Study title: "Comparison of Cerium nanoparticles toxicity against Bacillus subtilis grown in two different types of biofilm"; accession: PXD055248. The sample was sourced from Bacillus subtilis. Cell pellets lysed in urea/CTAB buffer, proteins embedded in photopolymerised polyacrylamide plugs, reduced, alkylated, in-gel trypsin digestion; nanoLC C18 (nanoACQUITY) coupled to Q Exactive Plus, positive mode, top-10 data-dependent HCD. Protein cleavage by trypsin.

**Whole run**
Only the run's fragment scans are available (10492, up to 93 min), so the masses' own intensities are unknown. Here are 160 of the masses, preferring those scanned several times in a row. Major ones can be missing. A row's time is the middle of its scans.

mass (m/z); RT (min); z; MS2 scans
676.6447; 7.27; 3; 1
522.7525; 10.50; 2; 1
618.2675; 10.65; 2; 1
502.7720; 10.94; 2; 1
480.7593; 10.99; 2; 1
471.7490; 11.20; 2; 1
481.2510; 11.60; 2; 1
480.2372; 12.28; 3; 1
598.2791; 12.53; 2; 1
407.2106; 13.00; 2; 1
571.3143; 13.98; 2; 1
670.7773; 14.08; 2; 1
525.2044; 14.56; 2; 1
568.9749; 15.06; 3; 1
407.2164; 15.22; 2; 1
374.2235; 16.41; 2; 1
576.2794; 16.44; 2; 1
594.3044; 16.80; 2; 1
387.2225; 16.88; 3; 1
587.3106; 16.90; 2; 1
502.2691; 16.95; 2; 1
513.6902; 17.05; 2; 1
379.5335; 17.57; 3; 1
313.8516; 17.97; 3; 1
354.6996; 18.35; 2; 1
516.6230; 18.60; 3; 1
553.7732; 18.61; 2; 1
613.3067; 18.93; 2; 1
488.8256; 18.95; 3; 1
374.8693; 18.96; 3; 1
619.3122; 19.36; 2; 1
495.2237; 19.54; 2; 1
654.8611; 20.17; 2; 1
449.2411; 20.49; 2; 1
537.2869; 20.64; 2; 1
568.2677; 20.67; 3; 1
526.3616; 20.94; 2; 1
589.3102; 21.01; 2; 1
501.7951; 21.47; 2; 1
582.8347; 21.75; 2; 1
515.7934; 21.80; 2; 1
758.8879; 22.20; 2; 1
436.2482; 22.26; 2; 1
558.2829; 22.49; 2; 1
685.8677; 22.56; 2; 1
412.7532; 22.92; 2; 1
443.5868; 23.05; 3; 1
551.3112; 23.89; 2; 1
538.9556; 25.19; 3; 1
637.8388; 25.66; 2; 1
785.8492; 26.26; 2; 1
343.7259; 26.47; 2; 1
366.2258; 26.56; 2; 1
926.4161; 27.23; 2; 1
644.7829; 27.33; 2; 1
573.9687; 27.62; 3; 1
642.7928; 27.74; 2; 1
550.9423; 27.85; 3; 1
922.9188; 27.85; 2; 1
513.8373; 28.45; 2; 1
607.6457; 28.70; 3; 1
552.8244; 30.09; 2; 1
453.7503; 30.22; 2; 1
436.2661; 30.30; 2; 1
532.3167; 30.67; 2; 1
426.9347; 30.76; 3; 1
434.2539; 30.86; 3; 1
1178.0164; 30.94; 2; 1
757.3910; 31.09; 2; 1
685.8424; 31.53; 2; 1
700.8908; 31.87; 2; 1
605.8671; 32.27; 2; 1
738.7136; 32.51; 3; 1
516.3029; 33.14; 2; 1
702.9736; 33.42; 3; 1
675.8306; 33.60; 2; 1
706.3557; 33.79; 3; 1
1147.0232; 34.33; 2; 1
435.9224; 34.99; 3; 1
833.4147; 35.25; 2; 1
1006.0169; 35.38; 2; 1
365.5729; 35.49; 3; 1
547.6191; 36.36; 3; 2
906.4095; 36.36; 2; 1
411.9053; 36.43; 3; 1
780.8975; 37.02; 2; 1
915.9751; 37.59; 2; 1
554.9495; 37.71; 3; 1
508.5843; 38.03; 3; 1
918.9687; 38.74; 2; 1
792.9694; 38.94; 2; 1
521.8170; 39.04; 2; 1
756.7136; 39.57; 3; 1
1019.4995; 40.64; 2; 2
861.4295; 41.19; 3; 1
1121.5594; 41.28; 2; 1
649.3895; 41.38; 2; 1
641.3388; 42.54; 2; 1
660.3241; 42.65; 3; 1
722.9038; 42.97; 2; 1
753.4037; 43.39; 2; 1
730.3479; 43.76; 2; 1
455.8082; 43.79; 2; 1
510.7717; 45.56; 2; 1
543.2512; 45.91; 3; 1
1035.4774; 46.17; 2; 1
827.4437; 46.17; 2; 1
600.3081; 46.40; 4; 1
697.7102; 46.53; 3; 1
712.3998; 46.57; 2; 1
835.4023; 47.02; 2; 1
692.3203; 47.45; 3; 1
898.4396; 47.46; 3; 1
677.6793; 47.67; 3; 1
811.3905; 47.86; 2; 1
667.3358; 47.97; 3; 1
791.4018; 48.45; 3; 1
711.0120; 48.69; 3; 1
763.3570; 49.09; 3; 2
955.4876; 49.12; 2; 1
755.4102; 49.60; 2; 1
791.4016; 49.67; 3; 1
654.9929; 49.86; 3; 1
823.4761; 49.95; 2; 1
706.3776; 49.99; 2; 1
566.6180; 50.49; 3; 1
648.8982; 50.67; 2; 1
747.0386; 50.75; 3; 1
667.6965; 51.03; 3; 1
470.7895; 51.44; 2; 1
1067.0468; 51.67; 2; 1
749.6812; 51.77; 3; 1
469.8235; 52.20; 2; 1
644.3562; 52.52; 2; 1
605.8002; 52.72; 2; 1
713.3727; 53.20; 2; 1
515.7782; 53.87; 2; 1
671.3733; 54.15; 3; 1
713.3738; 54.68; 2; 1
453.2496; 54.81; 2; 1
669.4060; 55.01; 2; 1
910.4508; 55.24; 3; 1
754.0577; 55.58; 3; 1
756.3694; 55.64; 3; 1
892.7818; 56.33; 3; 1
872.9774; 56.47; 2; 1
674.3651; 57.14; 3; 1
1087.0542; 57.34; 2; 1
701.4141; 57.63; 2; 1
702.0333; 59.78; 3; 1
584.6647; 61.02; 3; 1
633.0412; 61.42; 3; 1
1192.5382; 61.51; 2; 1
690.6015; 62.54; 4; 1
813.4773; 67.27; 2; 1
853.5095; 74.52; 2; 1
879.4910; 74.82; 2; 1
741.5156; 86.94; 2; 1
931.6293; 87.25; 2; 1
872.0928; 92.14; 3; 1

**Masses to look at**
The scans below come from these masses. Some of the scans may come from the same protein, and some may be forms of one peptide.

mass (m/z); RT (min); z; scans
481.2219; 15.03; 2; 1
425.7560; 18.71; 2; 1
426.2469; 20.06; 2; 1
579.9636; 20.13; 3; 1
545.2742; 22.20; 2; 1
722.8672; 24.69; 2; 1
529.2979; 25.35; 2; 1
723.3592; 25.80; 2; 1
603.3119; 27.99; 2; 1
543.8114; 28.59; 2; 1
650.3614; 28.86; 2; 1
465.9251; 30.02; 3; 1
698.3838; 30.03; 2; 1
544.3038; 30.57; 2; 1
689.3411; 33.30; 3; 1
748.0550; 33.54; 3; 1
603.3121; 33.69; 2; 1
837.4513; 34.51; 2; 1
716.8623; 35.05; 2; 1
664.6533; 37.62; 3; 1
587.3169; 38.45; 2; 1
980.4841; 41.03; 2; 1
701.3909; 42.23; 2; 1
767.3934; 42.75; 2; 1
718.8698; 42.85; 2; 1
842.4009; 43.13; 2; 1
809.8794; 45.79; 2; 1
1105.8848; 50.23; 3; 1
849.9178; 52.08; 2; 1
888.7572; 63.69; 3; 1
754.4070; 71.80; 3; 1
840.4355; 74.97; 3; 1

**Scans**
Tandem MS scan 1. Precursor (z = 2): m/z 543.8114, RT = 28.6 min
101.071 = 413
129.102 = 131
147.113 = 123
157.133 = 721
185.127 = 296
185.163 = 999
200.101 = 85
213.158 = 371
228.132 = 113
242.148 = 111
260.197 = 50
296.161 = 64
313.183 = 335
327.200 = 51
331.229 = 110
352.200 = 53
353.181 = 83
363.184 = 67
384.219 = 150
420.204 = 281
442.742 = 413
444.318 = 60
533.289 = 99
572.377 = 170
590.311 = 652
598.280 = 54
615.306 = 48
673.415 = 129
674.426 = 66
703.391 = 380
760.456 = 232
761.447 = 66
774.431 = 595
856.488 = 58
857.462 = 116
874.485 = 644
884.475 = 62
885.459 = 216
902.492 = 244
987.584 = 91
Candidates, best first:
  ALQALGLGSEK	very high
Protein: Negative regulator of genetic competence ClpC/MecB (clpC, P37571)
Matched peaks: 101.071 (immonium Q) | 129.102 (y1-H2O+) | 147.113 (y1+) | 157.133 (a2+) | 185.127 (b2+) | 200.101 (internal-QA) | 228.132 (internal-GLG) | 242.148 (internal-LQ) | 296.161 (b3-NH3+) | 313.183 (b3+) | 352.200 (y7++) | 363.184 (y3+) | 384.219 (b4+) | 420.204 (y4+) | 442.742 (y9-H2O++) | 533.289 (y5+) | 590.311 (y6+) | 703.391 (y7+) | 774.431 (y8+) | 884.475 (y9-H2O+) | 885.459 (y9-NH3+) | 902.492 (y9+)
Another precursor seems to contribute: VLNSTGALALK [z=2] - 213.158 (b2+) | 327.200 (b3+) | 331.229 (y3+) | 444.318 (y4+) | 673.415 (y7+)

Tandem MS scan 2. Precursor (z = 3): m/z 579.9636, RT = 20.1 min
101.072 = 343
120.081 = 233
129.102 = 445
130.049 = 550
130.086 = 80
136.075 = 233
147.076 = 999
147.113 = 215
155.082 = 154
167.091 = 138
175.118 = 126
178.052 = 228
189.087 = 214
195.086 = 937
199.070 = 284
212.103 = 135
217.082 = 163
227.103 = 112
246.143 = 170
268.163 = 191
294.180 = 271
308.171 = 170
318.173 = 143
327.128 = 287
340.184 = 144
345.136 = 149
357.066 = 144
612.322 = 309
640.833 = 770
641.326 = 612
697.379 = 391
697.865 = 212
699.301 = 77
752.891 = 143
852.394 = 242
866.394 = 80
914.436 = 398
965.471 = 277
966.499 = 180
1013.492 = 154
Candidates, best first:
  DTQIGPLVSKEQ[+0.9840]HER	high
Protein: Putative aldehyde dehydrogenase DhaS (dhaS, O34660)
Matched peaks: 101.072 (immonium Q) | 175.118 (y1+) | 189.087 (a2+) | 199.070 (b2-H2O+) | 217.082 (b2+) | 268.163 (internal-IGP) | 327.128 (b3-H2O+) | 345.136 (b3+) | 612.322 (y10++) | 640.833 (y11++) | 697.379 (y12++) | 699.301 (y5+) | 752.891 (y13-NH3++) | 914.436 (y7+) | 1013.492 (y8+)

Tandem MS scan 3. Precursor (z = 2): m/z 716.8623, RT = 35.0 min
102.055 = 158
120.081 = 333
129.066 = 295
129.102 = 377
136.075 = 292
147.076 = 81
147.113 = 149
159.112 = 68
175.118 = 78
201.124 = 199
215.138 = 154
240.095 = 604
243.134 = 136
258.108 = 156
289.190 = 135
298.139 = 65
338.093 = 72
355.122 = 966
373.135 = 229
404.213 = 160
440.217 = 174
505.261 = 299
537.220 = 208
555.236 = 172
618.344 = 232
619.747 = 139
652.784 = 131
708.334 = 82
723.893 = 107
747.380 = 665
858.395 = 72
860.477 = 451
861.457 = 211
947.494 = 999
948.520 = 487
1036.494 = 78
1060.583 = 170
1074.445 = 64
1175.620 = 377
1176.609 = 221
Candidates, best first:
  EQDLSIELTDAAK	very high
Protein: Negative regulator of genetic competence ClpC/MecB (clpC, P37571)
Matched peaks: 102.055 (a1+) | 129.102 (y1-H2O+) | 147.113 (y1+) | 201.124 (y2-NH3+) | 215.138 (internal-LT) | 240.095 (b2-H2O+) | 243.134 (internal-IE) | 258.108 (b2+) | 289.190 (y3+) | 355.122 (b3-H2O+) | 373.135 (b3+) | 404.213 (y4+) | 505.261 (y5+) | 555.236 (b5-H2O+) | 618.344 (y6+) | 747.380 (y7+) | 860.477 (y8+) | 947.494 (y9+) | 1060.583 (y10+) | 1175.620 (y11+)

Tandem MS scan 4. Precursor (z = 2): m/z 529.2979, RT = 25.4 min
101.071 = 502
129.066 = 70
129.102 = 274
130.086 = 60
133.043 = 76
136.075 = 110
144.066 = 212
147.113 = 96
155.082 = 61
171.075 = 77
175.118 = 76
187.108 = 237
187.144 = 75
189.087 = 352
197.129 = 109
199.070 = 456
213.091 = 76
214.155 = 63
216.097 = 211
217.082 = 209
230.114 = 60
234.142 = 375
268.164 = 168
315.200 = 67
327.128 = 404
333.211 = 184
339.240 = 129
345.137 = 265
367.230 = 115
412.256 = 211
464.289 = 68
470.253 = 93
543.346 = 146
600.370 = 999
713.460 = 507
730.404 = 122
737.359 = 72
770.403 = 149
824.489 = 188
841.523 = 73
Relative to scan 2, the neutral mass is about 680.29 Da lighter. Shared peaks include scan 2's b2+ and b3+. Shifted by that mass: that scan's y7+ to 234.142 (y2+ here), y8+ to 333.211 (y3+ here).
Candidates, best first:
  DTQIGPLVSK	very high
Protein: Putative aldehyde dehydrogenase DhaS (dhaS, O34660)
Matched peaks: 101.071 (immonium Q) | 129.102 (y1-H2O+) | 130.086 (y1-NH3+) | 147.113 (y1+) | 155.082 (internal-GP) | 187.108 (internal-VS) | 189.087 (a2+) | 199.070 (b2-H2O+) | 217.082 (b2+) | 230.114 (internal-TQ) | 234.142 (y2+) | 268.164 (internal-IGP) | 315.200 (y3-H2O+) | 327.128 (b3-H2O+) | 333.211 (y3+) | 345.137 (b3+) | 412.256 (y8-H2O++) | 543.346 (y5+) | 600.370 (y6+) | 713.460 (y7+) | 824.489 (y8-NH3+) | 841.523 (y8+)

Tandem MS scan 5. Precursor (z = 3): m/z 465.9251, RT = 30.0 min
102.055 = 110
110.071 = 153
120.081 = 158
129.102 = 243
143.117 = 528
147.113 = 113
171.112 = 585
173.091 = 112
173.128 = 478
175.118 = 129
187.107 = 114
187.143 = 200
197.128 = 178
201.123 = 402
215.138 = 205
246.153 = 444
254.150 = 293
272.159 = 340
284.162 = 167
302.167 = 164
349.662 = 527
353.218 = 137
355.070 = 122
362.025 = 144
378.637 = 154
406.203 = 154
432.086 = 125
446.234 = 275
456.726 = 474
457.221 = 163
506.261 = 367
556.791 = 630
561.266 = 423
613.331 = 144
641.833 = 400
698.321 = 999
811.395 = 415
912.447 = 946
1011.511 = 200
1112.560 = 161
Candidates, best first:
  IGITVTIHDAEAR	very high
Protein: Uncharacterized protein YceE (yceE, O34384)
Matched peaks: 102.055 (immonium E) | 110.071 (immonium H) | 143.117 (a2+) | 171.112 (b2+) | 173.128 (internal-TV-CO) | 175.118 (y1+) | 187.143 (internal-IT-CO) | 197.128 (internal-IT-H2O) | 201.123 (internal-TV) | 215.138 (internal-IT) | 246.153 (y2+) | 254.150 (internal-GIT-H2O) | 272.159 (internal-GIT) | 302.167 (internal-TVT) | 349.662 (y6++) | 406.203 (y7++) | 446.234 (y4+) | 456.726 (y8++) | 506.261 (y9++) | 556.791 (y10++) | 561.266 (y5+) | 613.331 (y11++) | 641.833 (y12++) | 698.321 (y6+) | 811.395 (y7+) | 912.447 (y8+) | 1011.511 (y9+) | 1112.560 (y10+)

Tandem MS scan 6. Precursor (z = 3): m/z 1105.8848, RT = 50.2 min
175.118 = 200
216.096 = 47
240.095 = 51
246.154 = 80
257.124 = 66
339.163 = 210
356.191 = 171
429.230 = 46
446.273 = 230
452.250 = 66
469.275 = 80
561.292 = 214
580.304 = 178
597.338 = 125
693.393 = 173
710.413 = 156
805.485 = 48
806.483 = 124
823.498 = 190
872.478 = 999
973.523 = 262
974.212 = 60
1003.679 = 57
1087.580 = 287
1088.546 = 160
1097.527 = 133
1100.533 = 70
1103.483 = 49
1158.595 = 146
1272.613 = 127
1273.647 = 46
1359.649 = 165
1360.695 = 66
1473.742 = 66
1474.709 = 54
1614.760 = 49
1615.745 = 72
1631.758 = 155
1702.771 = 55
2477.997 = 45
Candidates, best first:
  QQVLQLLGSNETGSSAAGTNSNANTPTLDSLAR	high
Protein: Negative regulator of genetic competence ClpC/MecB (clpC, P37571)
Matched peaks: 175.118 (y1+) | 216.096 (internal-TN) | 240.095 (b2-NH3+) | 246.154 (y2+) | 257.124 (b2+) | 339.163 (b3-NH3+) | 356.191 (b3+) | 429.230 (internal-LDSL) | 446.273 (y4+) | 452.250 (b4-NH3+) | 469.275 (b4+) | 561.292 (y5+) | 580.304 (b5-NH3+) | 597.338 (b5+) | 693.393 (b6-NH3+) | 710.413 (b6+) | 805.485 (b7-H2O+) | 806.483 (b7-NH3+) | 823.498 (b7+) | 872.478 (y8+) | 973.523 (y9+) | 1087.580 (y10+) | 1158.595 (y11+) | 1473.742 (y14+) | 1614.760 (y16-NH3+) | 1631.758 (y16+)

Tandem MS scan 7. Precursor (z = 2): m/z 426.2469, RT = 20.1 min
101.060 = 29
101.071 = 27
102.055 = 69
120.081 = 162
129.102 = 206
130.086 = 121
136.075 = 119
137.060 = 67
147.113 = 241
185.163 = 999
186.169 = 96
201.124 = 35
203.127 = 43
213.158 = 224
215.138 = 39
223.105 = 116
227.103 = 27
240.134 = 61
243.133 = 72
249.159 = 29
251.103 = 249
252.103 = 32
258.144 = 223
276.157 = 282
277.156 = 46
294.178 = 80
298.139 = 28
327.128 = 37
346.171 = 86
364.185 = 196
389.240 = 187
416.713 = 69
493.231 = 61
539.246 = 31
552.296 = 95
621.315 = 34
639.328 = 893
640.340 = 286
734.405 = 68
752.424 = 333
Candidates, best first:
  VLSYIQ[+0.9840]K	very high
Protein: Putative aldehyde dehydrogenase DhaS (dhaS, O34660)
Matched peaks: 129.102 (y1-H2O+) | 130.086 (y1-NH3+) | 136.075 (immonium Y) | 147.113 (y1+) | 185.163 (a2+) | 186.169 (a2+ M+1) | 201.124 (internal-LS) | 213.158 (b2+) | 215.138 (internal-IQ[+0.9840]-CO) | 243.133 (internal-IQ[+0.9840]) | 249.159 (internal-YI-CO) | 251.103 (internal-SY) | 258.144 (y2-H2O+) | 276.157 (y2+) | 277.156 (internal-YI) | 364.185 (internal-LSY) | 389.240 (y3+) | 493.231 (internal-SYIQ[+0.9840]) | 552.296 (y4+) | 621.315 (y5-H2O+) | 639.328 (y5+) | 734.405 (y6-H2O+) | 752.424 (y6+)

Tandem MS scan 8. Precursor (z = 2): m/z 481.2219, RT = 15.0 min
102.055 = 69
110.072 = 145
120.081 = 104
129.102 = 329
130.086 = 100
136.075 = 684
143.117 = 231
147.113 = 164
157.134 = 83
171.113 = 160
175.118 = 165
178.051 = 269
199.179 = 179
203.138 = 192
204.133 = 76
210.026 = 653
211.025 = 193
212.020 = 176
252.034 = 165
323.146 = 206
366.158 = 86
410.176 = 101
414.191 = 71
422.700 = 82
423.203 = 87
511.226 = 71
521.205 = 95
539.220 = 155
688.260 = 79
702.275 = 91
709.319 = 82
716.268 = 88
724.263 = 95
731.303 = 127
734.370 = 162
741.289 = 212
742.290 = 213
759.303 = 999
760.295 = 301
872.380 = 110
Candidates, best first:
  ANHSEYGLA	very high
Protein: Putative aldehyde dehydrogenase DhaS (dhaS, O34660)
Matched peaks: 102.055 (immonium E) | 110.072 (immonium H) | 136.075 (immonium Y) | 143.117 (internal-GL-CO) | 171.113 (internal-GL) | 203.138 (y2+) | 323.146 (b3+) | 410.176 (b4+) | 511.226 (a5+) | 521.205 (b5-H2O+) | 539.220 (b5+) | 702.275 (b6+) | 731.303 (a7+) | 741.289 (b7-H2O+) | 742.290 (b7-NH3+) | 759.303 (b7+) | 872.380 (b8+)

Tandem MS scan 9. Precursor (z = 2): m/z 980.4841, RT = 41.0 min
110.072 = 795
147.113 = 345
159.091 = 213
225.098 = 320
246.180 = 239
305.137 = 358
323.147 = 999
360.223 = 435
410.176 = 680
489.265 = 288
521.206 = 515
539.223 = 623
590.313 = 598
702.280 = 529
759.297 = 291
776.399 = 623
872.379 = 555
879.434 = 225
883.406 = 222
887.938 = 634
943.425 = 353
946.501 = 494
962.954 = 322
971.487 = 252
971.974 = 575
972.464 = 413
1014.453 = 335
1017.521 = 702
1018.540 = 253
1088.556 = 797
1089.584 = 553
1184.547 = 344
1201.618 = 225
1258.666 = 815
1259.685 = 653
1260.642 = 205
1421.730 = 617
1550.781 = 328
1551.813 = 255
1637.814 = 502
Against scan 8, this peptide measures about 998.52 Da heavier. The peaks in common include scan 8's b3+, b4+, b5+, b6+, b7+ and b8+.
Candidates, best first:
  ANHSEYGLAAGLWTENVK	very high
Protein: Putative aldehyde dehydrogenase DhaS (dhaS, O34660)
Matched peaks: 110.072 (immonium H) | 147.113 (y1+) | 159.091 (immonium W) | 225.098 (internal-HS) | 246.180 (y2+) | 305.137 (b3-H2O+) | 323.147 (b3+) | 360.223 (y3+) | 410.176 (b4+) | 489.265 (y4+) | 521.206 (b5-H2O+) | 539.223 (b5+) | 590.313 (y5+) | 702.280 (b6+) | 759.297 (b7+) | 776.399 (y6+) | 872.379 (b8+) | 879.434 (y16-NH3++) | 887.938 (y16++) | 943.425 (b9+) | 946.501 (y8+) | 971.487 (parent-H2O++) | 971.974 (parent-NH3++) | 1014.453 (b10+) | 1017.521 (y9+) | 1088.556 (y10+) | 1184.547 (b12+) | 1258.666 (y12+) | 1421.730 (y13+) | 1550.781 (y14+) | 1637.814 (y15+)

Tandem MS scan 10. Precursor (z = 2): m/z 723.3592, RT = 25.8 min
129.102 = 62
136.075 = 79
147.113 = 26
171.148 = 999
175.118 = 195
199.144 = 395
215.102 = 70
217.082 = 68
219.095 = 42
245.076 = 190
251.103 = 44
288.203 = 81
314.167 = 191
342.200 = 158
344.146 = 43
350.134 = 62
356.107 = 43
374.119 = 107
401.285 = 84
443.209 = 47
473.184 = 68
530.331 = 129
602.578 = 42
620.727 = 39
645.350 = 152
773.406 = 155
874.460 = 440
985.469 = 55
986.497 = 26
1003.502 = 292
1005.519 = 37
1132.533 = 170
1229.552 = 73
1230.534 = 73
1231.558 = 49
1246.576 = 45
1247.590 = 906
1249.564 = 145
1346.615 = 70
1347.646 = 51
Candidates, best first:
  VVDEETQN[+0.9840]ELLR	very high
Protein: Uncharacterized protein YceE (yceE, O34384)
Matched peaks: 171.148 (a2+) | 175.118 (y1+) | 199.144 (b2+) | 215.102 (internal-VD) | 217.082 (internal-DE-CO) | 245.076 (internal-DE) | 288.203 (y2+) | 314.167 (b3+) | 344.146 (internal-VDE) | 356.107 (internal-DEE-H2O) | 374.119 (internal-DEE) | 401.285 (y3+) | 443.209 (b4+) | 473.184 (internal-VDEE) | 530.331 (y4+) | 645.350 (y5+) | 773.406 (y6+) | 874.460 (y7+) | 986.497 (y8-NH3+) | 1003.502 (y8+) | 1132.533 (y9+) | 1229.552 (y10-H2O+) | 1230.534 (y10-NH3+) | 1247.590 (y10+)

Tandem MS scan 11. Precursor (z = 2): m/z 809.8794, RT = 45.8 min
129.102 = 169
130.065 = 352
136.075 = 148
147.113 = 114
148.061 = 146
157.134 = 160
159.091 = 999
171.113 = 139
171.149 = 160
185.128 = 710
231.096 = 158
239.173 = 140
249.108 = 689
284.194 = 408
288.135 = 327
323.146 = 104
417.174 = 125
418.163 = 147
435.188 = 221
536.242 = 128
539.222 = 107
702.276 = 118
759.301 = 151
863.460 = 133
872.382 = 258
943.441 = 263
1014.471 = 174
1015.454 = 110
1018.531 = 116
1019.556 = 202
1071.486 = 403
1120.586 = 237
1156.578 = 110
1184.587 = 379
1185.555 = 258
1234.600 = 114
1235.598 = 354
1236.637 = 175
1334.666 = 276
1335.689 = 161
Compared with scan 9, the neutral mass is about 341.21 Da lighter. Recurring here: scan 9's b3+, b5+, b6+, b7+, b8+, b9+ and b10+. Shifted by that mass: scan 9's y4+ to 148.061 (y1+ here), y5+ to 249.108 (y2+ here), y6+ to 435.188 (y3+ here).
Candidates, best first:
  ANHSEYGLAAGLWTE	very high
Protein: Putative aldehyde dehydrogenase DhaS (dhaS, O34660)
Matched peaks: 136.075 (immonium Y) | 148.061 (y1+) | 157.134 (internal-LA-CO) | 159.091 (immonium W) | 171.113 (internal-GL) | 185.128 (internal-LA) | 231.096 (y2-H2O+) | 249.108 (y2+) | 288.135 (internal-WT) | 323.146 (b3+) | 417.174 (y3-H2O+) | 435.188 (y3+) | 536.242 (b11++) | 539.222 (b5+) | 702.276 (b6+) | 759.301 (b7+) | 872.382 (b8+) | 943.441 (b9+) | 1014.471 (b10+) | 1071.486 (b11+) | 1156.578 (a12+) | 1184.587 (b12+)

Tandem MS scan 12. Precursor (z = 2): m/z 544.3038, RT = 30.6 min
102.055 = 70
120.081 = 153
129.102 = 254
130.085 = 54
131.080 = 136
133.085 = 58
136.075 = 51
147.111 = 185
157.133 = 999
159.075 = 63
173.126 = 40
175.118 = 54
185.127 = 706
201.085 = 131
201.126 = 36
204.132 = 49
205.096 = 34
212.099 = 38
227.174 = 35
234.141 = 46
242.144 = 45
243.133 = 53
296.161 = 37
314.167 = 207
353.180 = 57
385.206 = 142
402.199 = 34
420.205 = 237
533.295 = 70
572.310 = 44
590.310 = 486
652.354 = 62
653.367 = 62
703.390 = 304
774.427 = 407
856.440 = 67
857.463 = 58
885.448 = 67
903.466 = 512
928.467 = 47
Against scan 1, this peptide measures about 0.98 Da heavier. The peaks in common include that scan's b2+, y1+, y4+, y5+, y6+, y7+ and y8+. Shifted by that mass: scan 1's b3+ to 314.167, b4+ to 385.206, y9+ to 903.466.
Candidates, best first:
  ALQ[+0.9840]ALGLGSEK	very high
Protein: Negative regulator of genetic competence ClpC/MecB (clpC, P37571)
Matched peaks: 102.055 (immonium E) | 129.102 (y1-H2O+) | 130.085 (y1-NH3+) | 147.111 (y1+) | 157.133 (a2+) | 185.127 (b2+) | 201.085 (internal-Q[+0.9840]A) | 243.133 (internal-LQ[+0.9840]) | 296.161 (b3-H2O+) | 314.167 (b3+) | 385.206 (b4+) | 402.199 (y4-H2O+) | 420.205 (y4+) | 533.295 (y5+) | 590.310 (y6+) | 703.390 (y7+) | 774.427 (y8+) | 885.448 (y9-H2O+) | 903.466 (y9+)

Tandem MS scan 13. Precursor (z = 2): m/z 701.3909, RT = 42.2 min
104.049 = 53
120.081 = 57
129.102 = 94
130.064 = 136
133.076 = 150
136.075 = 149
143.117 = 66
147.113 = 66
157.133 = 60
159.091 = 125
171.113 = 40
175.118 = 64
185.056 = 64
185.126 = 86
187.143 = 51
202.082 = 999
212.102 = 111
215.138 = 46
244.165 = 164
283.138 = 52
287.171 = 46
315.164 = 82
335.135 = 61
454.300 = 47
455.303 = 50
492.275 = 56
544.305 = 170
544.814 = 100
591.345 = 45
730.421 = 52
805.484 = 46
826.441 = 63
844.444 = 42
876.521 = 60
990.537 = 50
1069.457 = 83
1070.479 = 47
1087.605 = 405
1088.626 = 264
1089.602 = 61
Candidates, best first:
  SNIPNATLVTFPK	very high
Protein: AB hydrolase superfamily protein YdjP (ydjP, O34592)
Matched peaks: 120.081 (immonium F) | 129.102 (y1-H2O+) | 147.113 (y1+) | 185.056 (b2-NH3+) | 187.143 (internal-TL-CO) | 202.082 (b2+) | 212.102 (internal-PN) | 215.138 (internal-TL) | 244.165 (y2+) | 283.138 (internal-PNA) | 287.171 (a3+) | 315.164 (b3+) | 492.275 (y4+) | 544.305 (y10++) | 591.345 (y5+) | 805.484 (y7+) | 876.521 (y8+) | 1087.605 (y10+)

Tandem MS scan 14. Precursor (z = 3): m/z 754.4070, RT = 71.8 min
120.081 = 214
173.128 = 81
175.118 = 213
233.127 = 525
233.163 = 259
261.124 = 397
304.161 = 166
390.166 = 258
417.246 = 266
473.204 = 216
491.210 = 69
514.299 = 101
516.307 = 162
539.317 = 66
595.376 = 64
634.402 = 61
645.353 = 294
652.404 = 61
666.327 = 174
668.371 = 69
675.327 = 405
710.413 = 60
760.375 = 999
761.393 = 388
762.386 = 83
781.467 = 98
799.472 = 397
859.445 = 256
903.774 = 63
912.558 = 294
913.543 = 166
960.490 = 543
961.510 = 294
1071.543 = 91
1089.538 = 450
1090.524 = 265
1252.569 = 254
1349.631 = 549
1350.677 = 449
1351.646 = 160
Candidates, best first:
  IFGPVLTAIPYETVDEVIER	very high
Protein: Putative aldehyde dehydrogenase DhaS (dhaS, O34660)
Matched peaks: 120.081 (immonium F) | 175.118 (y1+) | 233.127 (internal-PY-CO) | 233.163 (a2+) | 261.124 (internal-PY) | 304.161 (y2+) | 390.166 (internal-PYE) | 417.246 (y3+) | 491.210 (internal-PYET) | 514.299 (b5+) | 516.307 (y4+) | 595.376 (internal-PVLTAI) | 645.353 (y5+) | 666.327 (y11-H2O++) | 675.327 (y11++) | 710.413 (b7-H2O+) | 760.375 (y6+) | 781.467 (b8-H2O+) | 799.472 (b8+) | 859.445 (y7+) | 912.558 (b9+) | 960.490 (y8+) | 1071.543 (y9-H2O+) | 1089.538 (y9+) | 1349.631 (y11+)

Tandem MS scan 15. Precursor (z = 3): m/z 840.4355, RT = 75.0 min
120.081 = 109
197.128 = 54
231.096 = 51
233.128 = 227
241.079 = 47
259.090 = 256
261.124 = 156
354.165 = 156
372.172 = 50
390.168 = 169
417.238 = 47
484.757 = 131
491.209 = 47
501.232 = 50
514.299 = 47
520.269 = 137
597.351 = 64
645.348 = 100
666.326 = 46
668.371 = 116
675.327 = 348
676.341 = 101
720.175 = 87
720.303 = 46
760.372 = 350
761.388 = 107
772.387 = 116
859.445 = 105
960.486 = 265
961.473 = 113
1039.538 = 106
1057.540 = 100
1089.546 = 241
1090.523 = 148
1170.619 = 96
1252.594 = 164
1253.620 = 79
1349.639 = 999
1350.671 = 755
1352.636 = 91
Against scan 14, this peptide measures about 258.09 Da heavier. Recurring here: scan 14's y3+, y5+, y6+, y7+, y8+, y9+, y11+ and y11++. Moved by the same mass: that scan's b5+ to 772.387 (b7+ here), b8+ to 1057.540 (b10+ here), b9+ to 1170.619 (b11+ here).
Candidates, best first:
  EEIFGPVLTAIPYETVDEVIER	very high
Protein: Putative aldehyde dehydrogenase DhaS (dhaS, O34660)
Matched peaks: 120.081 (immonium F) | 231.096 (a2+) | 241.079 (b2-H2O+) | 259.090 (b2+) | 354.165 (b3-H2O+) | 372.172 (b3+) | 417.238 (y3+) | 491.209 (internal-PYET) | 501.232 (b4-H2O+) | 645.348 (y5+) | 666.326 (y11-H2O++) | 675.327 (y11++) | 760.372 (y6+) | 772.387 (b7+) | 859.445 (y7+) | 960.486 (y8+) | 1039.538 (b10-H2O+) | 1057.540 (b10+) | 1089.546 (y9+) | 1170.619 (b11+) | 1252.594 (y10+) | 1349.639 (y11+)

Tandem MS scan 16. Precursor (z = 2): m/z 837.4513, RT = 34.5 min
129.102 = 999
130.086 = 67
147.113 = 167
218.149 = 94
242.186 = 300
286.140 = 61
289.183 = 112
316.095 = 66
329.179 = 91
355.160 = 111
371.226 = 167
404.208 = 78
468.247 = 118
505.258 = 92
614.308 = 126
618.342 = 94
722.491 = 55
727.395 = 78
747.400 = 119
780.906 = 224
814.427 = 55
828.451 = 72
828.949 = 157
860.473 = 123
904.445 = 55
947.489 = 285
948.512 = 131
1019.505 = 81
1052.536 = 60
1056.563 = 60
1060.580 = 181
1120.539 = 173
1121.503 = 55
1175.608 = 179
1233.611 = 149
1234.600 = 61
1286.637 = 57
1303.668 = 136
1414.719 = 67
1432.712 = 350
Against scan 3, the neutral mass is about 241.18 Da heavier. Shared peaks include scan 3's y3+, y4+, y5+, y6+, y8+, y9+, y10+ and y11+. Moved by the same mass: that scan's b3+ to 614.308 (b5+ here).
Candidates, best first:
  LKEQDLSIELTDAAK	very high
Protein: Negative regulator of genetic competence ClpC/MecB (clpC, P37571)
Matched peaks: 129.102 (y1-H2O+) | 130.086 (y1-NH3+) | 147.113 (y1+) | 218.149 (y2+) | 242.186 (b2+) | 289.183 (y3+) | 371.226 (b3+) | 404.208 (y4+) | 505.258 (y5+) | 614.308 (b5+) | 618.342 (y6+) | 727.395 (b6+) | 780.906 (y14++) | 814.427 (b7+) | 828.451 (parent-H2O++) | 828.949 (parent-NH3++) | 860.473 (y8+) | 947.489 (y9+) | 1056.563 (b9+) | 1060.580 (y10+) | 1175.608 (y11+) | 1286.637 (y12-NH3+) | 1303.668 (y12+) | 1414.719 (y13-H2O+) | 1432.712 (y13+)

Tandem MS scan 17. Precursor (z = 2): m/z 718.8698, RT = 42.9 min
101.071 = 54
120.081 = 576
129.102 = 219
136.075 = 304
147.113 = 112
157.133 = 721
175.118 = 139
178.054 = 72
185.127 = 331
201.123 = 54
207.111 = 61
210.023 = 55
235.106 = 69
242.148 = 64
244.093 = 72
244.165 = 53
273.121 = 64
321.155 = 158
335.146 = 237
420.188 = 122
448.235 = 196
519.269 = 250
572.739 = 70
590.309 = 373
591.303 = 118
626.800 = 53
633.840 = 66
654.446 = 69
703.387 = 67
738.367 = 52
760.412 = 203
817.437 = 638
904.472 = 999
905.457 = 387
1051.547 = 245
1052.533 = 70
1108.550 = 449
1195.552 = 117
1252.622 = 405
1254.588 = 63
Candidates, best first:
  AIGSGFSGGLAALC[+57.0215]R	very high
Protein: Uncharacterized protein YceE (yceE, O34384)
Matched peaks: 120.081 (immonium F) | 157.133 (a2+) | 175.118 (y1+) | 185.127 (b2+) | 207.111 (internal-FS-CO) | 235.106 (internal-FS) | 242.148 (b3+) | 335.146 (y2+) | 448.235 (y3+) | 519.269 (y4+) | 590.309 (y5+) | 626.800 (y13++) | 703.387 (y6+) | 760.412 (y7+) | 817.437 (y8+) | 904.472 (y9+) | 1051.547 (y10+) | 1108.550 (y11+) | 1252.622 (y13+)

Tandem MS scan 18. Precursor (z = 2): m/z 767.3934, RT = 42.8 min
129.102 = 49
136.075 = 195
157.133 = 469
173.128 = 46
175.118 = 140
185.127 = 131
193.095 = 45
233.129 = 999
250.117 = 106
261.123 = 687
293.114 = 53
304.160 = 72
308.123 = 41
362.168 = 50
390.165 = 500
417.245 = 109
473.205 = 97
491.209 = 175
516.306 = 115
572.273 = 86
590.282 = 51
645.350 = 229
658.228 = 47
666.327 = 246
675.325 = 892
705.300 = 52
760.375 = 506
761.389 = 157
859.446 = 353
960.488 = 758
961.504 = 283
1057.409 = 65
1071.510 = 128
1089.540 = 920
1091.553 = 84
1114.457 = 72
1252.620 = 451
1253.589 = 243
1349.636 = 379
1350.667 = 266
Against scan 14, this peptide measures about 727.43 Da lighter. Recurring here: scan 14's y3+, y4+, y5+, y6+, y7+, y8+, y9+ and y11+. Shifted by that mass: that scan's b9+ to 185.127 (b2+ here).
Candidates, best first:
  AIPYETVDEVIER	very high
Protein: Putative aldehyde dehydrogenase DhaS (dhaS, O34660)
Matched peaks: 136.075 (immonium Y) | 157.133 (a2+) | 175.118 (y1+) | 185.127 (b2+) | 233.129 (internal-PY-CO) | 261.123 (internal-PY) | 304.160 (y2+) | 390.165 (internal-PYE) | 417.245 (y3+) | 491.209 (internal-PYET) | 516.306 (y4+) | 645.350 (y5+) | 666.327 (y11-H2O++) | 675.325 (b6+) | 705.300 (internal-PYETVD) | 760.375 (y6+) | 859.446 (y7+) | 960.488 (y8+) | 1071.510 (y9-H2O+) | 1089.540 (y9+) | 1252.620 (y10+) | 1349.636 (y11+)

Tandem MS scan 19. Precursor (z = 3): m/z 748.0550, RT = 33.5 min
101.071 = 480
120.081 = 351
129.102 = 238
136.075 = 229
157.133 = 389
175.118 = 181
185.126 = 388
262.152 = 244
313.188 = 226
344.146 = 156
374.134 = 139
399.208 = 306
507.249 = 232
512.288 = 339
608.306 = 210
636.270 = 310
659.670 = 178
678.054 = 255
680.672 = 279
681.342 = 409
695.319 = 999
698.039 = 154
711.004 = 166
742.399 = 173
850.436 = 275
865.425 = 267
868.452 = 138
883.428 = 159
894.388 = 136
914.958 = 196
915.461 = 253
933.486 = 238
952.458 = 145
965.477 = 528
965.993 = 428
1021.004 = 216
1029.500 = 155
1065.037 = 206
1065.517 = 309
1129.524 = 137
Candidates, best first:
  IAQTETDKLLNM[+15.9949]ENILHSR	very high
Protein: Negative regulator of genetic competence ClpC/MecB (clpC, P37571)
Matched peaks: 101.071 (immonium Q) | 157.133 (a2+) | 175.118 (y1+) | 185.126 (b2+) | 262.152 (y2+) | 313.188 (b3+) | 399.208 (y3+) | 512.288 (y4+) | 742.399 (y12++) | 850.436 (y14++) | 868.452 (y7+) | 914.958 (y15++) | 915.461 (y15++ M+1) | 933.486 (y16-CH4SO++) | 965.477 (y16++) | 1021.004 (y17-NH3++) | 1029.500 (y17++) | 1065.037 (y18++) | 1129.524 (y9+)

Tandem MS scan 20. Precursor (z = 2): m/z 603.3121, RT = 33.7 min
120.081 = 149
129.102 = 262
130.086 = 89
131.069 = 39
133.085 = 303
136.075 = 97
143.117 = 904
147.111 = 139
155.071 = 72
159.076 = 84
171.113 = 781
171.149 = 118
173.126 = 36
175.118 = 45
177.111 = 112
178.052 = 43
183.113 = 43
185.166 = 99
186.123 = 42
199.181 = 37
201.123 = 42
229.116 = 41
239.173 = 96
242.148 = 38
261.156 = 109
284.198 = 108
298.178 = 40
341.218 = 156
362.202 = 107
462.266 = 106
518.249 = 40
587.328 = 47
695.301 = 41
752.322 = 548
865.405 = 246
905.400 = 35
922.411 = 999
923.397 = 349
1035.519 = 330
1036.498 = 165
Candidates, best first:
  AVIGLGW[+31.9898]DTNK	high
Protein: Uncharacterized protein YceE (yceE, O34384)
Matched peaks: 129.102 (y1-H2O+) | 130.086 (y1-NH3+) | 143.117 (a2+) | 147.111 (y1+) | 171.113 (b2+) | 261.156 (y2+) | 284.198 (b3+) | 341.218 (b4+) | 362.202 (y3+) | 518.249 (y9++) | 695.301 (y5+) | 752.322 (y6+) | 865.405 (y7+) | 905.400 (y8-NH3+) | 922.411 (y8+) | 1035.519 (y9+)

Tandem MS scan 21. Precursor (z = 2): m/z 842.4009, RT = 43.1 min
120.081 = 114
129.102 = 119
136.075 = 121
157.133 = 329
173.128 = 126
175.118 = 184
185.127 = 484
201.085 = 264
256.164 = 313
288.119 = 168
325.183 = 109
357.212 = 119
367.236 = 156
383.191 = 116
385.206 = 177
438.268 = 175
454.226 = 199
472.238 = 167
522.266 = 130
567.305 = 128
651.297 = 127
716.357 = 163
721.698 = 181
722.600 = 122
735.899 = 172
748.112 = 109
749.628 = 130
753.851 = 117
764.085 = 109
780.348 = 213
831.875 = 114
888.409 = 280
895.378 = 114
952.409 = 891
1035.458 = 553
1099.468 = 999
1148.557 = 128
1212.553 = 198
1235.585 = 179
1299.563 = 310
Candidates, best first:
  ALAESIFGDEESM[+15.9949]IR	very high
Protein: Negative regulator of genetic competence ClpC/MecB (clpC, P37571)
Matched peaks: 120.081 (immonium F) | 157.133 (a2+) | 175.118 (y1+) | 185.127 (b2+) | 201.085 (internal-AE) | 256.164 (b3+) | 288.119 (internal-AES) | 357.212 (a4+) | 385.206 (b4+) | 454.226 (b5-H2O+) | 472.238 (b5+) | 522.266 (y4+) | 567.305 (b6-H2O+) | 716.357 (y6-CH4SO+) | 780.348 (y6+) | 895.378 (y7+) | 952.409 (y8+) | 1099.468 (y9+) | 1148.557 (y10-CH4SO+) | 1212.553 (y10+) | 1235.585 (y11-CH4SO+)

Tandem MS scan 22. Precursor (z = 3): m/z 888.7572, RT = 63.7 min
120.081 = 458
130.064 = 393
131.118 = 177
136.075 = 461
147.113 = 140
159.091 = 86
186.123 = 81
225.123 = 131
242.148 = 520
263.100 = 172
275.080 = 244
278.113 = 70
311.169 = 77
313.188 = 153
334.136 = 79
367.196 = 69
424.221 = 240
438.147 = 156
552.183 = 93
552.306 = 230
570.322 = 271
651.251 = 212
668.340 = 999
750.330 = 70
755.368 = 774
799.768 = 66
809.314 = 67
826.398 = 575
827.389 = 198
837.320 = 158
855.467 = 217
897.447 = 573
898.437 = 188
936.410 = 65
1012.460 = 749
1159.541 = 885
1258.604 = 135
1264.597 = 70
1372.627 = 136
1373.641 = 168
Candidates, best first:
  LQAGTVWVNC[+57.0215]YNVFDAASPFGGYK	very high
Protein: Putative aldehyde dehydrogenase DhaS (dhaS, O34660)
Matched peaks: 120.081 (immonium F) | 136.075 (immonium Y) | 147.113 (y1+) | 159.091 (immonium W) | 225.123 (b2-NH3+) | 242.148 (b2+) | 263.100 (internal-FD) | 275.080 (internal-NC[+57.0215]) | 278.113 (internal-YN) | 313.188 (b3+) | 334.136 (internal-FDA) | 367.196 (y3+) | 424.221 (y4+) | 552.183 (internal-NC[+57.0215]YN) | 552.306 (b6-H2O+) | 570.322 (b6+) | 668.340 (y6+) | 755.368 (y7+) | 826.398 (y8+) | 855.467 (b8+) | 897.447 (y9+) | 1012.460 (y10+) | 1159.541 (y11+) | 1258.604 (y12+) | 1372.627 (y13+) | 1373.641 (y13+ M+1)

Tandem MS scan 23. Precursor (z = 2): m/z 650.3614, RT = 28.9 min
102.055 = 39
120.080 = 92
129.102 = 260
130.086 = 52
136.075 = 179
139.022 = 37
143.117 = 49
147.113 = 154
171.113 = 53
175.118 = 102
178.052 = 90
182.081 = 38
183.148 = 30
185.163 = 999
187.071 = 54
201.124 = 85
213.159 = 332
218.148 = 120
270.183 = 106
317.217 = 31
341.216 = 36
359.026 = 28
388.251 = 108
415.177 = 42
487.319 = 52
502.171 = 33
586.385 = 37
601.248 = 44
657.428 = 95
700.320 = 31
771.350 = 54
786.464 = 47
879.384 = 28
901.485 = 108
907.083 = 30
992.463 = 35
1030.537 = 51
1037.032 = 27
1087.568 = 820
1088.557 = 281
Candidates, best first:
  VIGQ[+0.9840]DEAVVAVAK	very high
Protein: Negative regulator of genetic competence ClpC/MecB (clpC, P37571)
Matched peaks: 102.055 (immonium E) | 129.102 (y1-H2O+) | 130.086 (y1-NH3+) | 143.117 (internal-IG-CO) | 147.113 (y1+) | 171.113 (internal-IG) | 185.163 (a2+) | 187.071 (internal-GQ[+0.9840]) | 201.124 (y2-NH3+) | 213.159 (b2+) | 218.148 (y2+) | 270.183 (b3+) | 317.217 (y3+) | 341.216 (internal-AVVA) | 388.251 (y4+) | 487.319 (y5+) | 586.385 (y6+) | 657.428 (y7+) | 786.464 (y8+) | 901.485 (y9+) | 1030.537 (y10+) | 1087.568 (y11+)

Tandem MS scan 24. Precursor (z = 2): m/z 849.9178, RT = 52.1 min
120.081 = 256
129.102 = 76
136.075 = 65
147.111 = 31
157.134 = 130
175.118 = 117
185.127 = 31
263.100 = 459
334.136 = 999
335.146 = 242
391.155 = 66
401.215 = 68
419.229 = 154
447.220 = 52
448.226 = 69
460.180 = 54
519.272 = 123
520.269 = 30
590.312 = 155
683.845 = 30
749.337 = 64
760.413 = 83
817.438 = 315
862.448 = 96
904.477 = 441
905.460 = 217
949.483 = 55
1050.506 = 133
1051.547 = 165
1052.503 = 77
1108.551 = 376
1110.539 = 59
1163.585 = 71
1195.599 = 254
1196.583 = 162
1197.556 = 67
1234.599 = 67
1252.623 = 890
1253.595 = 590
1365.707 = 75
Compared with scan 17, the neutral mass is about 262.10 Da heavier. The peaks in common include that scan's y4+, y5+, y7+, y8+, y9+, y10+, y11+ and y13+. Shifted by that mass: that scan's b2+ to 447.220 (b4+ here).
Candidates, best first:
  FN[+0.9840]AIGSGFSGGLAALC[+57.0215]R	very high
Protein: Uncharacterized protein YceE (yceE, O34384)
Matched peaks: 120.081 (immonium F) | 157.134 (internal-AI-CO) | 175.118 (y1+) | 185.127 (internal-AI) | 263.100 (b2+) | 334.136 (b3+) | 335.146 (y2+) | 419.229 (a4+) | 447.220 (b4+) | 448.226 (y3+) | 519.272 (y4+) | 590.312 (y5+) | 760.413 (y7+) | 817.438 (y8+) | 904.477 (y9+) | 1051.547 (y10+) | 1108.551 (y11+) | 1195.599 (y12+) | 1234.599 (y13-H2O+) | 1252.623 (y13+) | 1365.707 (y14+)

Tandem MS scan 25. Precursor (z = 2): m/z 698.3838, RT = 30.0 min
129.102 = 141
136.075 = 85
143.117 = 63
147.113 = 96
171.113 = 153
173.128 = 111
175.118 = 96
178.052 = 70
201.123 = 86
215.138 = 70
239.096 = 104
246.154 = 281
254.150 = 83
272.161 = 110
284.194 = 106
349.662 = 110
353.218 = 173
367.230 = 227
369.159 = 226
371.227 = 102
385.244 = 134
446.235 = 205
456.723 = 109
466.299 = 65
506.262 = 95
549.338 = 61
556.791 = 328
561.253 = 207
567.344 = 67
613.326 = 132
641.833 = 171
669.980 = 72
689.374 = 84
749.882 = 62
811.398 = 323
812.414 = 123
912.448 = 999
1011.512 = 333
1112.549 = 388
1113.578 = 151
Same neutral mass as scan 5, at another charge and at about the same time. Recurring here: scan 5's y8+, y8++, y9+, y9++, y10+, y10++, y11++ and y12++.
Candidates, best first:
  IGITVTIHDAEAR	very high
Protein: Uncharacterized protein YceE (yceE, O34384)
Matched peaks: 143.117 (a2+) | 171.113 (b2+) | 173.128 (internal-TV-CO) | 175.118 (y1+) | 201.123 (internal-TV) | 215.138 (internal-IT) | 246.154 (y2+) | 284.194 (b3+) | 349.662 (y6++) | 367.230 (b4-H2O+) | 371.227 (internal-GITV) | 385.244 (b4+) | 446.235 (y4+) | 456.723 (y8++) | 466.299 (b5-H2O+) | 506.262 (y9++) | 556.791 (y10++) | 561.253 (y5+) | 567.344 (b6-H2O+) | 613.326 (y11++) | 641.833 (y12++) | 689.374 (parent-H2O++) | 811.398 (y7+) | 912.448 (y8+) | 1011.512 (y9+) | 1112.549 (y10+)

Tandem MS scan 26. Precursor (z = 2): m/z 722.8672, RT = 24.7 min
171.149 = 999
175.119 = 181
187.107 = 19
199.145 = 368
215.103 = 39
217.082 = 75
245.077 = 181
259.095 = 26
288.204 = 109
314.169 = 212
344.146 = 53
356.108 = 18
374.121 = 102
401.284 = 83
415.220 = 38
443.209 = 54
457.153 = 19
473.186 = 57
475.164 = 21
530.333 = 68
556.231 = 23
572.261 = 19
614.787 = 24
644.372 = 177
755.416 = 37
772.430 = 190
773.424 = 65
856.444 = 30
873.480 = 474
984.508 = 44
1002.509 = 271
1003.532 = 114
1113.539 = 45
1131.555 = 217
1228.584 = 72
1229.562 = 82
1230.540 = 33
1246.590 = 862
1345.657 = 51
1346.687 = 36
Compared with scan 10, this peptide measures about 0.98 Da lighter. Recurring here: scan 10's b2+, b3+, b4+, y1+, y2+, y3+ and y4+. Shifted by that mass: that scan's y5+ to 644.372, y6+ to 772.430, y7+ to 873.480, y8+ to 1002.509, y9+ to 1131.555.
Candidates, best first:
  VVDEETQNELLR	very high
Protein: Uncharacterized protein YceE (yceE, O34384)
Matched peaks: 171.149 (a2+) | 175.119 (y1+) | 187.107 (internal-VD-CO) | 199.145 (b2+) | 215.103 (internal-VD) | 217.082 (internal-DE-CO) | 245.077 (internal-DE) | 288.204 (y2+) | 314.169 (b3+) | 344.146 (internal-VDE) | 356.108 (internal-DEE-H2O) | 374.121 (internal-DEE) | 401.284 (y3+) | 415.220 (a4+) | 443.209 (b4+) | 473.186 (internal-VDEE) | 475.164 (internal-DEET) | 530.333 (y4+) | 572.261 (b5+) | 614.787 (y10-H2O++) | 644.372 (y5+) | 755.416 (y6-NH3+) | 772.430 (y6+) | 856.444 (y7-NH3+) | 873.480 (y7+) | 984.508 (y8-H2O+) | 1002.509 (y8+) | 1113.539 (y9-H2O+) | 1131.555 (y9+) | 1228.584 (y10-H2O+) | 1229.562 (y10-NH3+) | 1246.590 (y10+) | 1345.657 (y11+)

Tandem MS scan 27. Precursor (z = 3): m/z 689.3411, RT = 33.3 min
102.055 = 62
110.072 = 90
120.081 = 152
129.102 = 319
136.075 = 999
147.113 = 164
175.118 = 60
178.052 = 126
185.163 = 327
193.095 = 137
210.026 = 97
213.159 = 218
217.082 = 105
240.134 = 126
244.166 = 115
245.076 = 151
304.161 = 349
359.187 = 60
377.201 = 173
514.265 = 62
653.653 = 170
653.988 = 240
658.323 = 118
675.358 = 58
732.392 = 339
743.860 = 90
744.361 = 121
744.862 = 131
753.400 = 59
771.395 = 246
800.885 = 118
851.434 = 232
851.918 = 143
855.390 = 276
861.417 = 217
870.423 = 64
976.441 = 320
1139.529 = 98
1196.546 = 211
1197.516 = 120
Candidates, best first:
  LVGSPPGYVGYDEGGQLTEK	very high
Protein: Negative regulator of genetic competence ClpC/MecB (clpC, P37571)
Matched peaks: 102.055 (immonium E) | 129.102 (y1-H2O+) | 136.075 (immonium Y) | 147.113 (y1+) | 185.163 (a2+) | 213.159 (b2+) | 217.082 (internal-DE-CO) | 245.076 (internal-DE) | 359.187 (y3-H2O+) | 377.201 (y3+) | 514.265 (internal-PPGYV) | 675.358 (y6+) | 732.392 (y7+) | 753.400 (b8-H2O+) | 771.395 (b8+) | 855.390 (y16++) | 861.417 (y8+) | 976.441 (y9+) | 1139.529 (y10+) | 1196.546 (y11+)

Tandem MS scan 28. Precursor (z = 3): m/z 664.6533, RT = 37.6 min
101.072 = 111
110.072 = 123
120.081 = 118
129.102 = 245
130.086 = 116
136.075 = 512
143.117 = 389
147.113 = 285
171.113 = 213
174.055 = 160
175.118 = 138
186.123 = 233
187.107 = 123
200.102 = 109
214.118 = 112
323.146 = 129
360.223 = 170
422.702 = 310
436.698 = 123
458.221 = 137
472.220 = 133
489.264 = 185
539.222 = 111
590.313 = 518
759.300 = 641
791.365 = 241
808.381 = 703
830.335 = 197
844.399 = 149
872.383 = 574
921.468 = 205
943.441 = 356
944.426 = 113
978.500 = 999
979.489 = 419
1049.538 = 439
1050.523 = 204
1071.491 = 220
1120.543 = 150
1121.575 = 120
Against scan 9, the neutral mass is about 31.98 Da heavier. The peaks in common include that scan's b5+, b7+, b8+, b9+, y1+, y3+, y4+ and y5+. Shifted by that mass: that scan's y6+ to 808.381, y8+ to 978.500, y10+ to 1120.543.
Candidates, best first:
  ANHSEYGLAAGLW[+31.9898]TENVK	high
Protein: Putative aldehyde dehydrogenase DhaS (dhaS, O34660)
Matched peaks: 110.072 (immonium H) | 129.102 (y1-H2O+) | 130.086 (y1-NH3+) | 136.075 (immonium Y) | 143.117 (internal-GL-CO) | 147.113 (y1+) | 171.113 (internal-GL) | 186.123 (internal-NV-CO) | 200.102 (internal-AAG) | 214.118 (internal-NV) | 323.146 (b3+) | 360.223 (y3+) | 436.698 (b8++) | 472.220 (b9++) | 489.264 (y4+) | 539.222 (b5+) | 590.313 (y5+) | 759.300 (b7+) | 791.365 (y6-NH3+) | 808.381 (y6+) | 844.399 (a8+) | 872.383 (b8+) | 921.468 (y7+) | 943.441 (b9+) | 978.500 (y8+) | 1049.538 (y9+) | 1071.491 (b11+) | 1120.543 (y10+)

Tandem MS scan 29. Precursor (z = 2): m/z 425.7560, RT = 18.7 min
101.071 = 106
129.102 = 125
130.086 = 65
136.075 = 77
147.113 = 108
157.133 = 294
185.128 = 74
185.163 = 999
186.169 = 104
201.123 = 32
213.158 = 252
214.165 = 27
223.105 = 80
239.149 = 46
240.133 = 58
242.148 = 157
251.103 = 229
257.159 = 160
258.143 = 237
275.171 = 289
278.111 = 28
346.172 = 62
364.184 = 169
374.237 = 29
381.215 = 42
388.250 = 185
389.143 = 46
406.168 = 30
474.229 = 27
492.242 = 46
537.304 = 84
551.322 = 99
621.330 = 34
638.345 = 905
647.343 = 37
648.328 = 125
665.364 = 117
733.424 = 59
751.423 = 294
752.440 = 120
Against scan 7, this peptide measures about 0.98 Da lighter. The peaks in common include scan 7's b2+ and y1+. Shifted by that mass: scan 7's y2+ to 275.171, y3+ to 388.250, y4+ to 551.322, y5+ to 638.345.
Candidates, best first:
  VLSYIQK	very high
Protein: Putative aldehyde dehydrogenase DhaS (dhaS, O34660)
Matched peaks: 101.071 (immonium Q) | 129.102 (y1-H2O+) | 130.086 (y1-NH3+) | 136.075 (immonium Y) | 147.113 (y1+) | 185.163 (a2+) | 201.123 (internal-LS) | 213.158 (b2+) | 223.105 (internal-SY-CO) | 242.148 (internal-IQ) | 251.103 (internal-SY) | 257.159 (y2-H2O+) | 258.143 (y2-NH3+) | 275.171 (y2+) | 346.172 (internal-LSY-H2O) | 364.184 (internal-LSY) | 388.250 (y3+) | 492.242 (internal-SYIQ) | 551.322 (y4+) | 621.330 (y5-NH3+) | 638.345 (y5+) | 733.424 (y6-H2O+) | 751.423 (y6+)

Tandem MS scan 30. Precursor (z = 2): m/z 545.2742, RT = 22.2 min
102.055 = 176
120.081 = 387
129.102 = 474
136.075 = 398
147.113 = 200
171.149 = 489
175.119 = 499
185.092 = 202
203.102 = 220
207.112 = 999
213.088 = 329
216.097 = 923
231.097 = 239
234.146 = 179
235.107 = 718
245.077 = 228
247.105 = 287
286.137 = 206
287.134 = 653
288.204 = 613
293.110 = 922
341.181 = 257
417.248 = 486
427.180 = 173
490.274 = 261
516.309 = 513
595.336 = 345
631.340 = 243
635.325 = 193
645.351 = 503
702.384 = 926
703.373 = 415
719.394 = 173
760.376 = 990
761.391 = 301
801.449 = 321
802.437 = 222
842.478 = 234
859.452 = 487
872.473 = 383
Against scan 18, the neutral mass is about 444.24 Da lighter. The peaks in common include that scan's y1+, y3+, y4+, y5+, y6+ and y7+.
Candidates, best first:
  ETVDEVIER	very high
Protein: Putative aldehyde dehydrogenase DhaS (dhaS, O34660)
Matched peaks: 102.055 (a1+) | 175.119 (y1+) | 203.102 (a2+) | 213.088 (b2-H2O+) | 231.097 (b2+) | 287.134 (y2-NH3+) | 417.248 (y3+) | 427.180 (b4-H2O+) | 516.309 (y4+) | 645.351 (y5+) | 760.376 (y6+) | 859.452 (y7+)

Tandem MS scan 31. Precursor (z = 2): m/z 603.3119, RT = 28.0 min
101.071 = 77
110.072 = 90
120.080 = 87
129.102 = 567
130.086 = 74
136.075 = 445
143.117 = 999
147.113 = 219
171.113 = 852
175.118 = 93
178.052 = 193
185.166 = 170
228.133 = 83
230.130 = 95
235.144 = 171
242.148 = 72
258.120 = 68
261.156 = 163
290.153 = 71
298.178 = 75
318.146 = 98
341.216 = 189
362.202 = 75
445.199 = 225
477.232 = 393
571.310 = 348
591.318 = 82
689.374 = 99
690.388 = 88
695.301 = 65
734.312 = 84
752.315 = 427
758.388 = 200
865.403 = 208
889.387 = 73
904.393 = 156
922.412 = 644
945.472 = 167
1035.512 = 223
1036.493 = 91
Same precursor as scan 20, but 6 min earlier. The peaks in common include that scan's y1+, y2+, y3+, y5+, y6+, y7+, y8+ and y9+.
Candidates, best first:
  AVIGLGW[+31.9898]DTNK	high
Protein: Uncharacterized protein YceE (yceE, O34384)
Matched peaks: 129.102 (y1-H2O+) | 130.086 (y1-NH3+) | 143.117 (a2+) | 147.113 (y1+) | 171.113 (b2+) | 228.133 (internal-GLG) | 261.156 (y2+) | 341.216 (b4+) | 362.202 (y3+) | 477.232 (y4+) | 695.301 (y5+) | 734.312 (y6-H2O+) | 752.315 (y6+) | 865.403 (y7+) | 922.412 (y8+) | 945.472 (b9+) | 1035.512 (y9+)

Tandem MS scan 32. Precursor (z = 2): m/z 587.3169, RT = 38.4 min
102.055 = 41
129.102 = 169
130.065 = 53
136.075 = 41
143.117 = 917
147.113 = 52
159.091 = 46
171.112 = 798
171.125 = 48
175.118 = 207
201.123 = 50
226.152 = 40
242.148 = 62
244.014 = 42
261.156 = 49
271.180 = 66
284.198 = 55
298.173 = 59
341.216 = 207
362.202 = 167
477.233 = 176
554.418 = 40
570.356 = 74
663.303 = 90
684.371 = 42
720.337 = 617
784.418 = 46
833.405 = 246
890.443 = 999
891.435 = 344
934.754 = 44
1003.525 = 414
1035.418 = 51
Against scan 31, the neutral mass is about 31.99 Da lighter. Shared peaks include that scan's b2+, b4+, y1+, y2+, y3+ and y4+. Shifted by that mass: scan 31's y5+ to 663.303, y6+ to 720.337, y7+ to 833.405, y9+ to 1003.525.
Candidates, best first:
  AVIGLGWDTNK	very high
Protein: Uncharacterized protein YceE (yceE, O34384)
Matched peaks: 129.102 (y1-H2O+) | 143.117 (a2+) | 147.113 (y1+) | 159.091 (immonium W) | 171.112 (b2+) | 261.156 (y2+) | 284.198 (b3+) | 341.216 (b4+) | 362.202 (y3+) | 477.233 (y4+) | 663.303 (y5+) | 720.337 (y6+) | 833.405 (y7+) | 890.443 (y8+) | 1003.525 (y9+)

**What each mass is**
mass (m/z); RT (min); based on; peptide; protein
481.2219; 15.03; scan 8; ANHSEYGLA; dhaS
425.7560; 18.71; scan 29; VLSYIQK; dhaS
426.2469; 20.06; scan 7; VLSYIQ[+0.9840]K; dhaS
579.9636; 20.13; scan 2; DTQIGPLVSKEQ[+0.9840]HER; dhaS
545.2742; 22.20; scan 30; ETVDEVIER; dhaS
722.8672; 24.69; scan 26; VVDEETQNELLR; yceE
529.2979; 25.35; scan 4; DTQIGPLVSK; dhaS
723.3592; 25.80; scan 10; VVDEETQN[+0.9840]ELLR; yceE
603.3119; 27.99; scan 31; AVIGLGW[+31.9898]DTNK; yceE
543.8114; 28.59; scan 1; ALQALGLGSEK; clpC
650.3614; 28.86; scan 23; VIGQ[+0.9840]DEAVVAVAK; clpC
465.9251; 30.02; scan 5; IGITVTIHDAEAR; yceE
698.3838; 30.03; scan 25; IGITVTIHDAEAR; yceE
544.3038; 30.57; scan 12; ALQ[+0.9840]ALGLGSEK; clpC
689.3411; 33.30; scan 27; LVGSPPGYVGYDEGGQLTEK; clpC
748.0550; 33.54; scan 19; IAQTETDKLLNM[+15.9949]ENILHSR; clpC
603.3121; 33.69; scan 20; AVIGLGW[+31.9898]DTNK; yceE
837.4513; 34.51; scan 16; LKEQDLSIELTDAAK; clpC
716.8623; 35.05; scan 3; EQDLSIELTDAAK; clpC
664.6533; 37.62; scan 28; ANHSEYGLAAGLW[+31.9898]TENVK; dhaS
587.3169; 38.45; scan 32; AVIGLGWDTNK; yceE
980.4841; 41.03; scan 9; ANHSEYGLAAGLWTENVK; dhaS
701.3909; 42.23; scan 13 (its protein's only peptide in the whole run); SNIPNATLVTFPK; ydjP (rests on one peptide)
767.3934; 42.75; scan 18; AIPYETVDEVIER; dhaS
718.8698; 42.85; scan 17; AIGSGFSGGLAALC[+57.0215]R; yceE
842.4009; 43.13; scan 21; ALAESIFGDEESM[+15.9949]IR; clpC
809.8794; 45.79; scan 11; ANHSEYGLAAGLWTE; dhaS
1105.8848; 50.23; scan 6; QQVLQLLGSNETGSSAAGTNSNANTPTLDSLAR; clpC
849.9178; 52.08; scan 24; FN[+0.9840]AIGSGFSGGLAALC[+57.0215]R; yceE
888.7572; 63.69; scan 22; LQAGTVWVNC[+57.0215]YNVFDAASPFGGYK; dhaS
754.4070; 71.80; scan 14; IFGPVLTAIPYETVDEVIER; dhaS
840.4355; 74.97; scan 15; EEIFGPVLTAIPYETVDEVIER; dhaS

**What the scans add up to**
- Scans 1, 3, 6, 12, 16, 19, 21, 23 and 27: 8 peptides of Negative regulator of genetic competence ClpC/MecB (clpC, P37571). These scans cover residues 49-59, 136-168, 491-522, 557-571, 586-605 and 734-748 of its 810 residues.
- Scans 2, 4, 7, 8, 9, 11, 14, 15, 18, 22, 28, 29 and 30: 11 peptides of Putative aldehyde dehydrogenase DhaS (dhaS, O34660). These scans cover residues 336-357, 396-435 and 444-467 of its 495 residues.
- Scans 5, 10, 17, 20, 24, 25, 26, 31 and 32: 5 peptides of Uncharacterized protein YceE (yceE, O34384). These scans cover residues 23-33, 106-118, 132-143 and 170-186 of its 192 residues.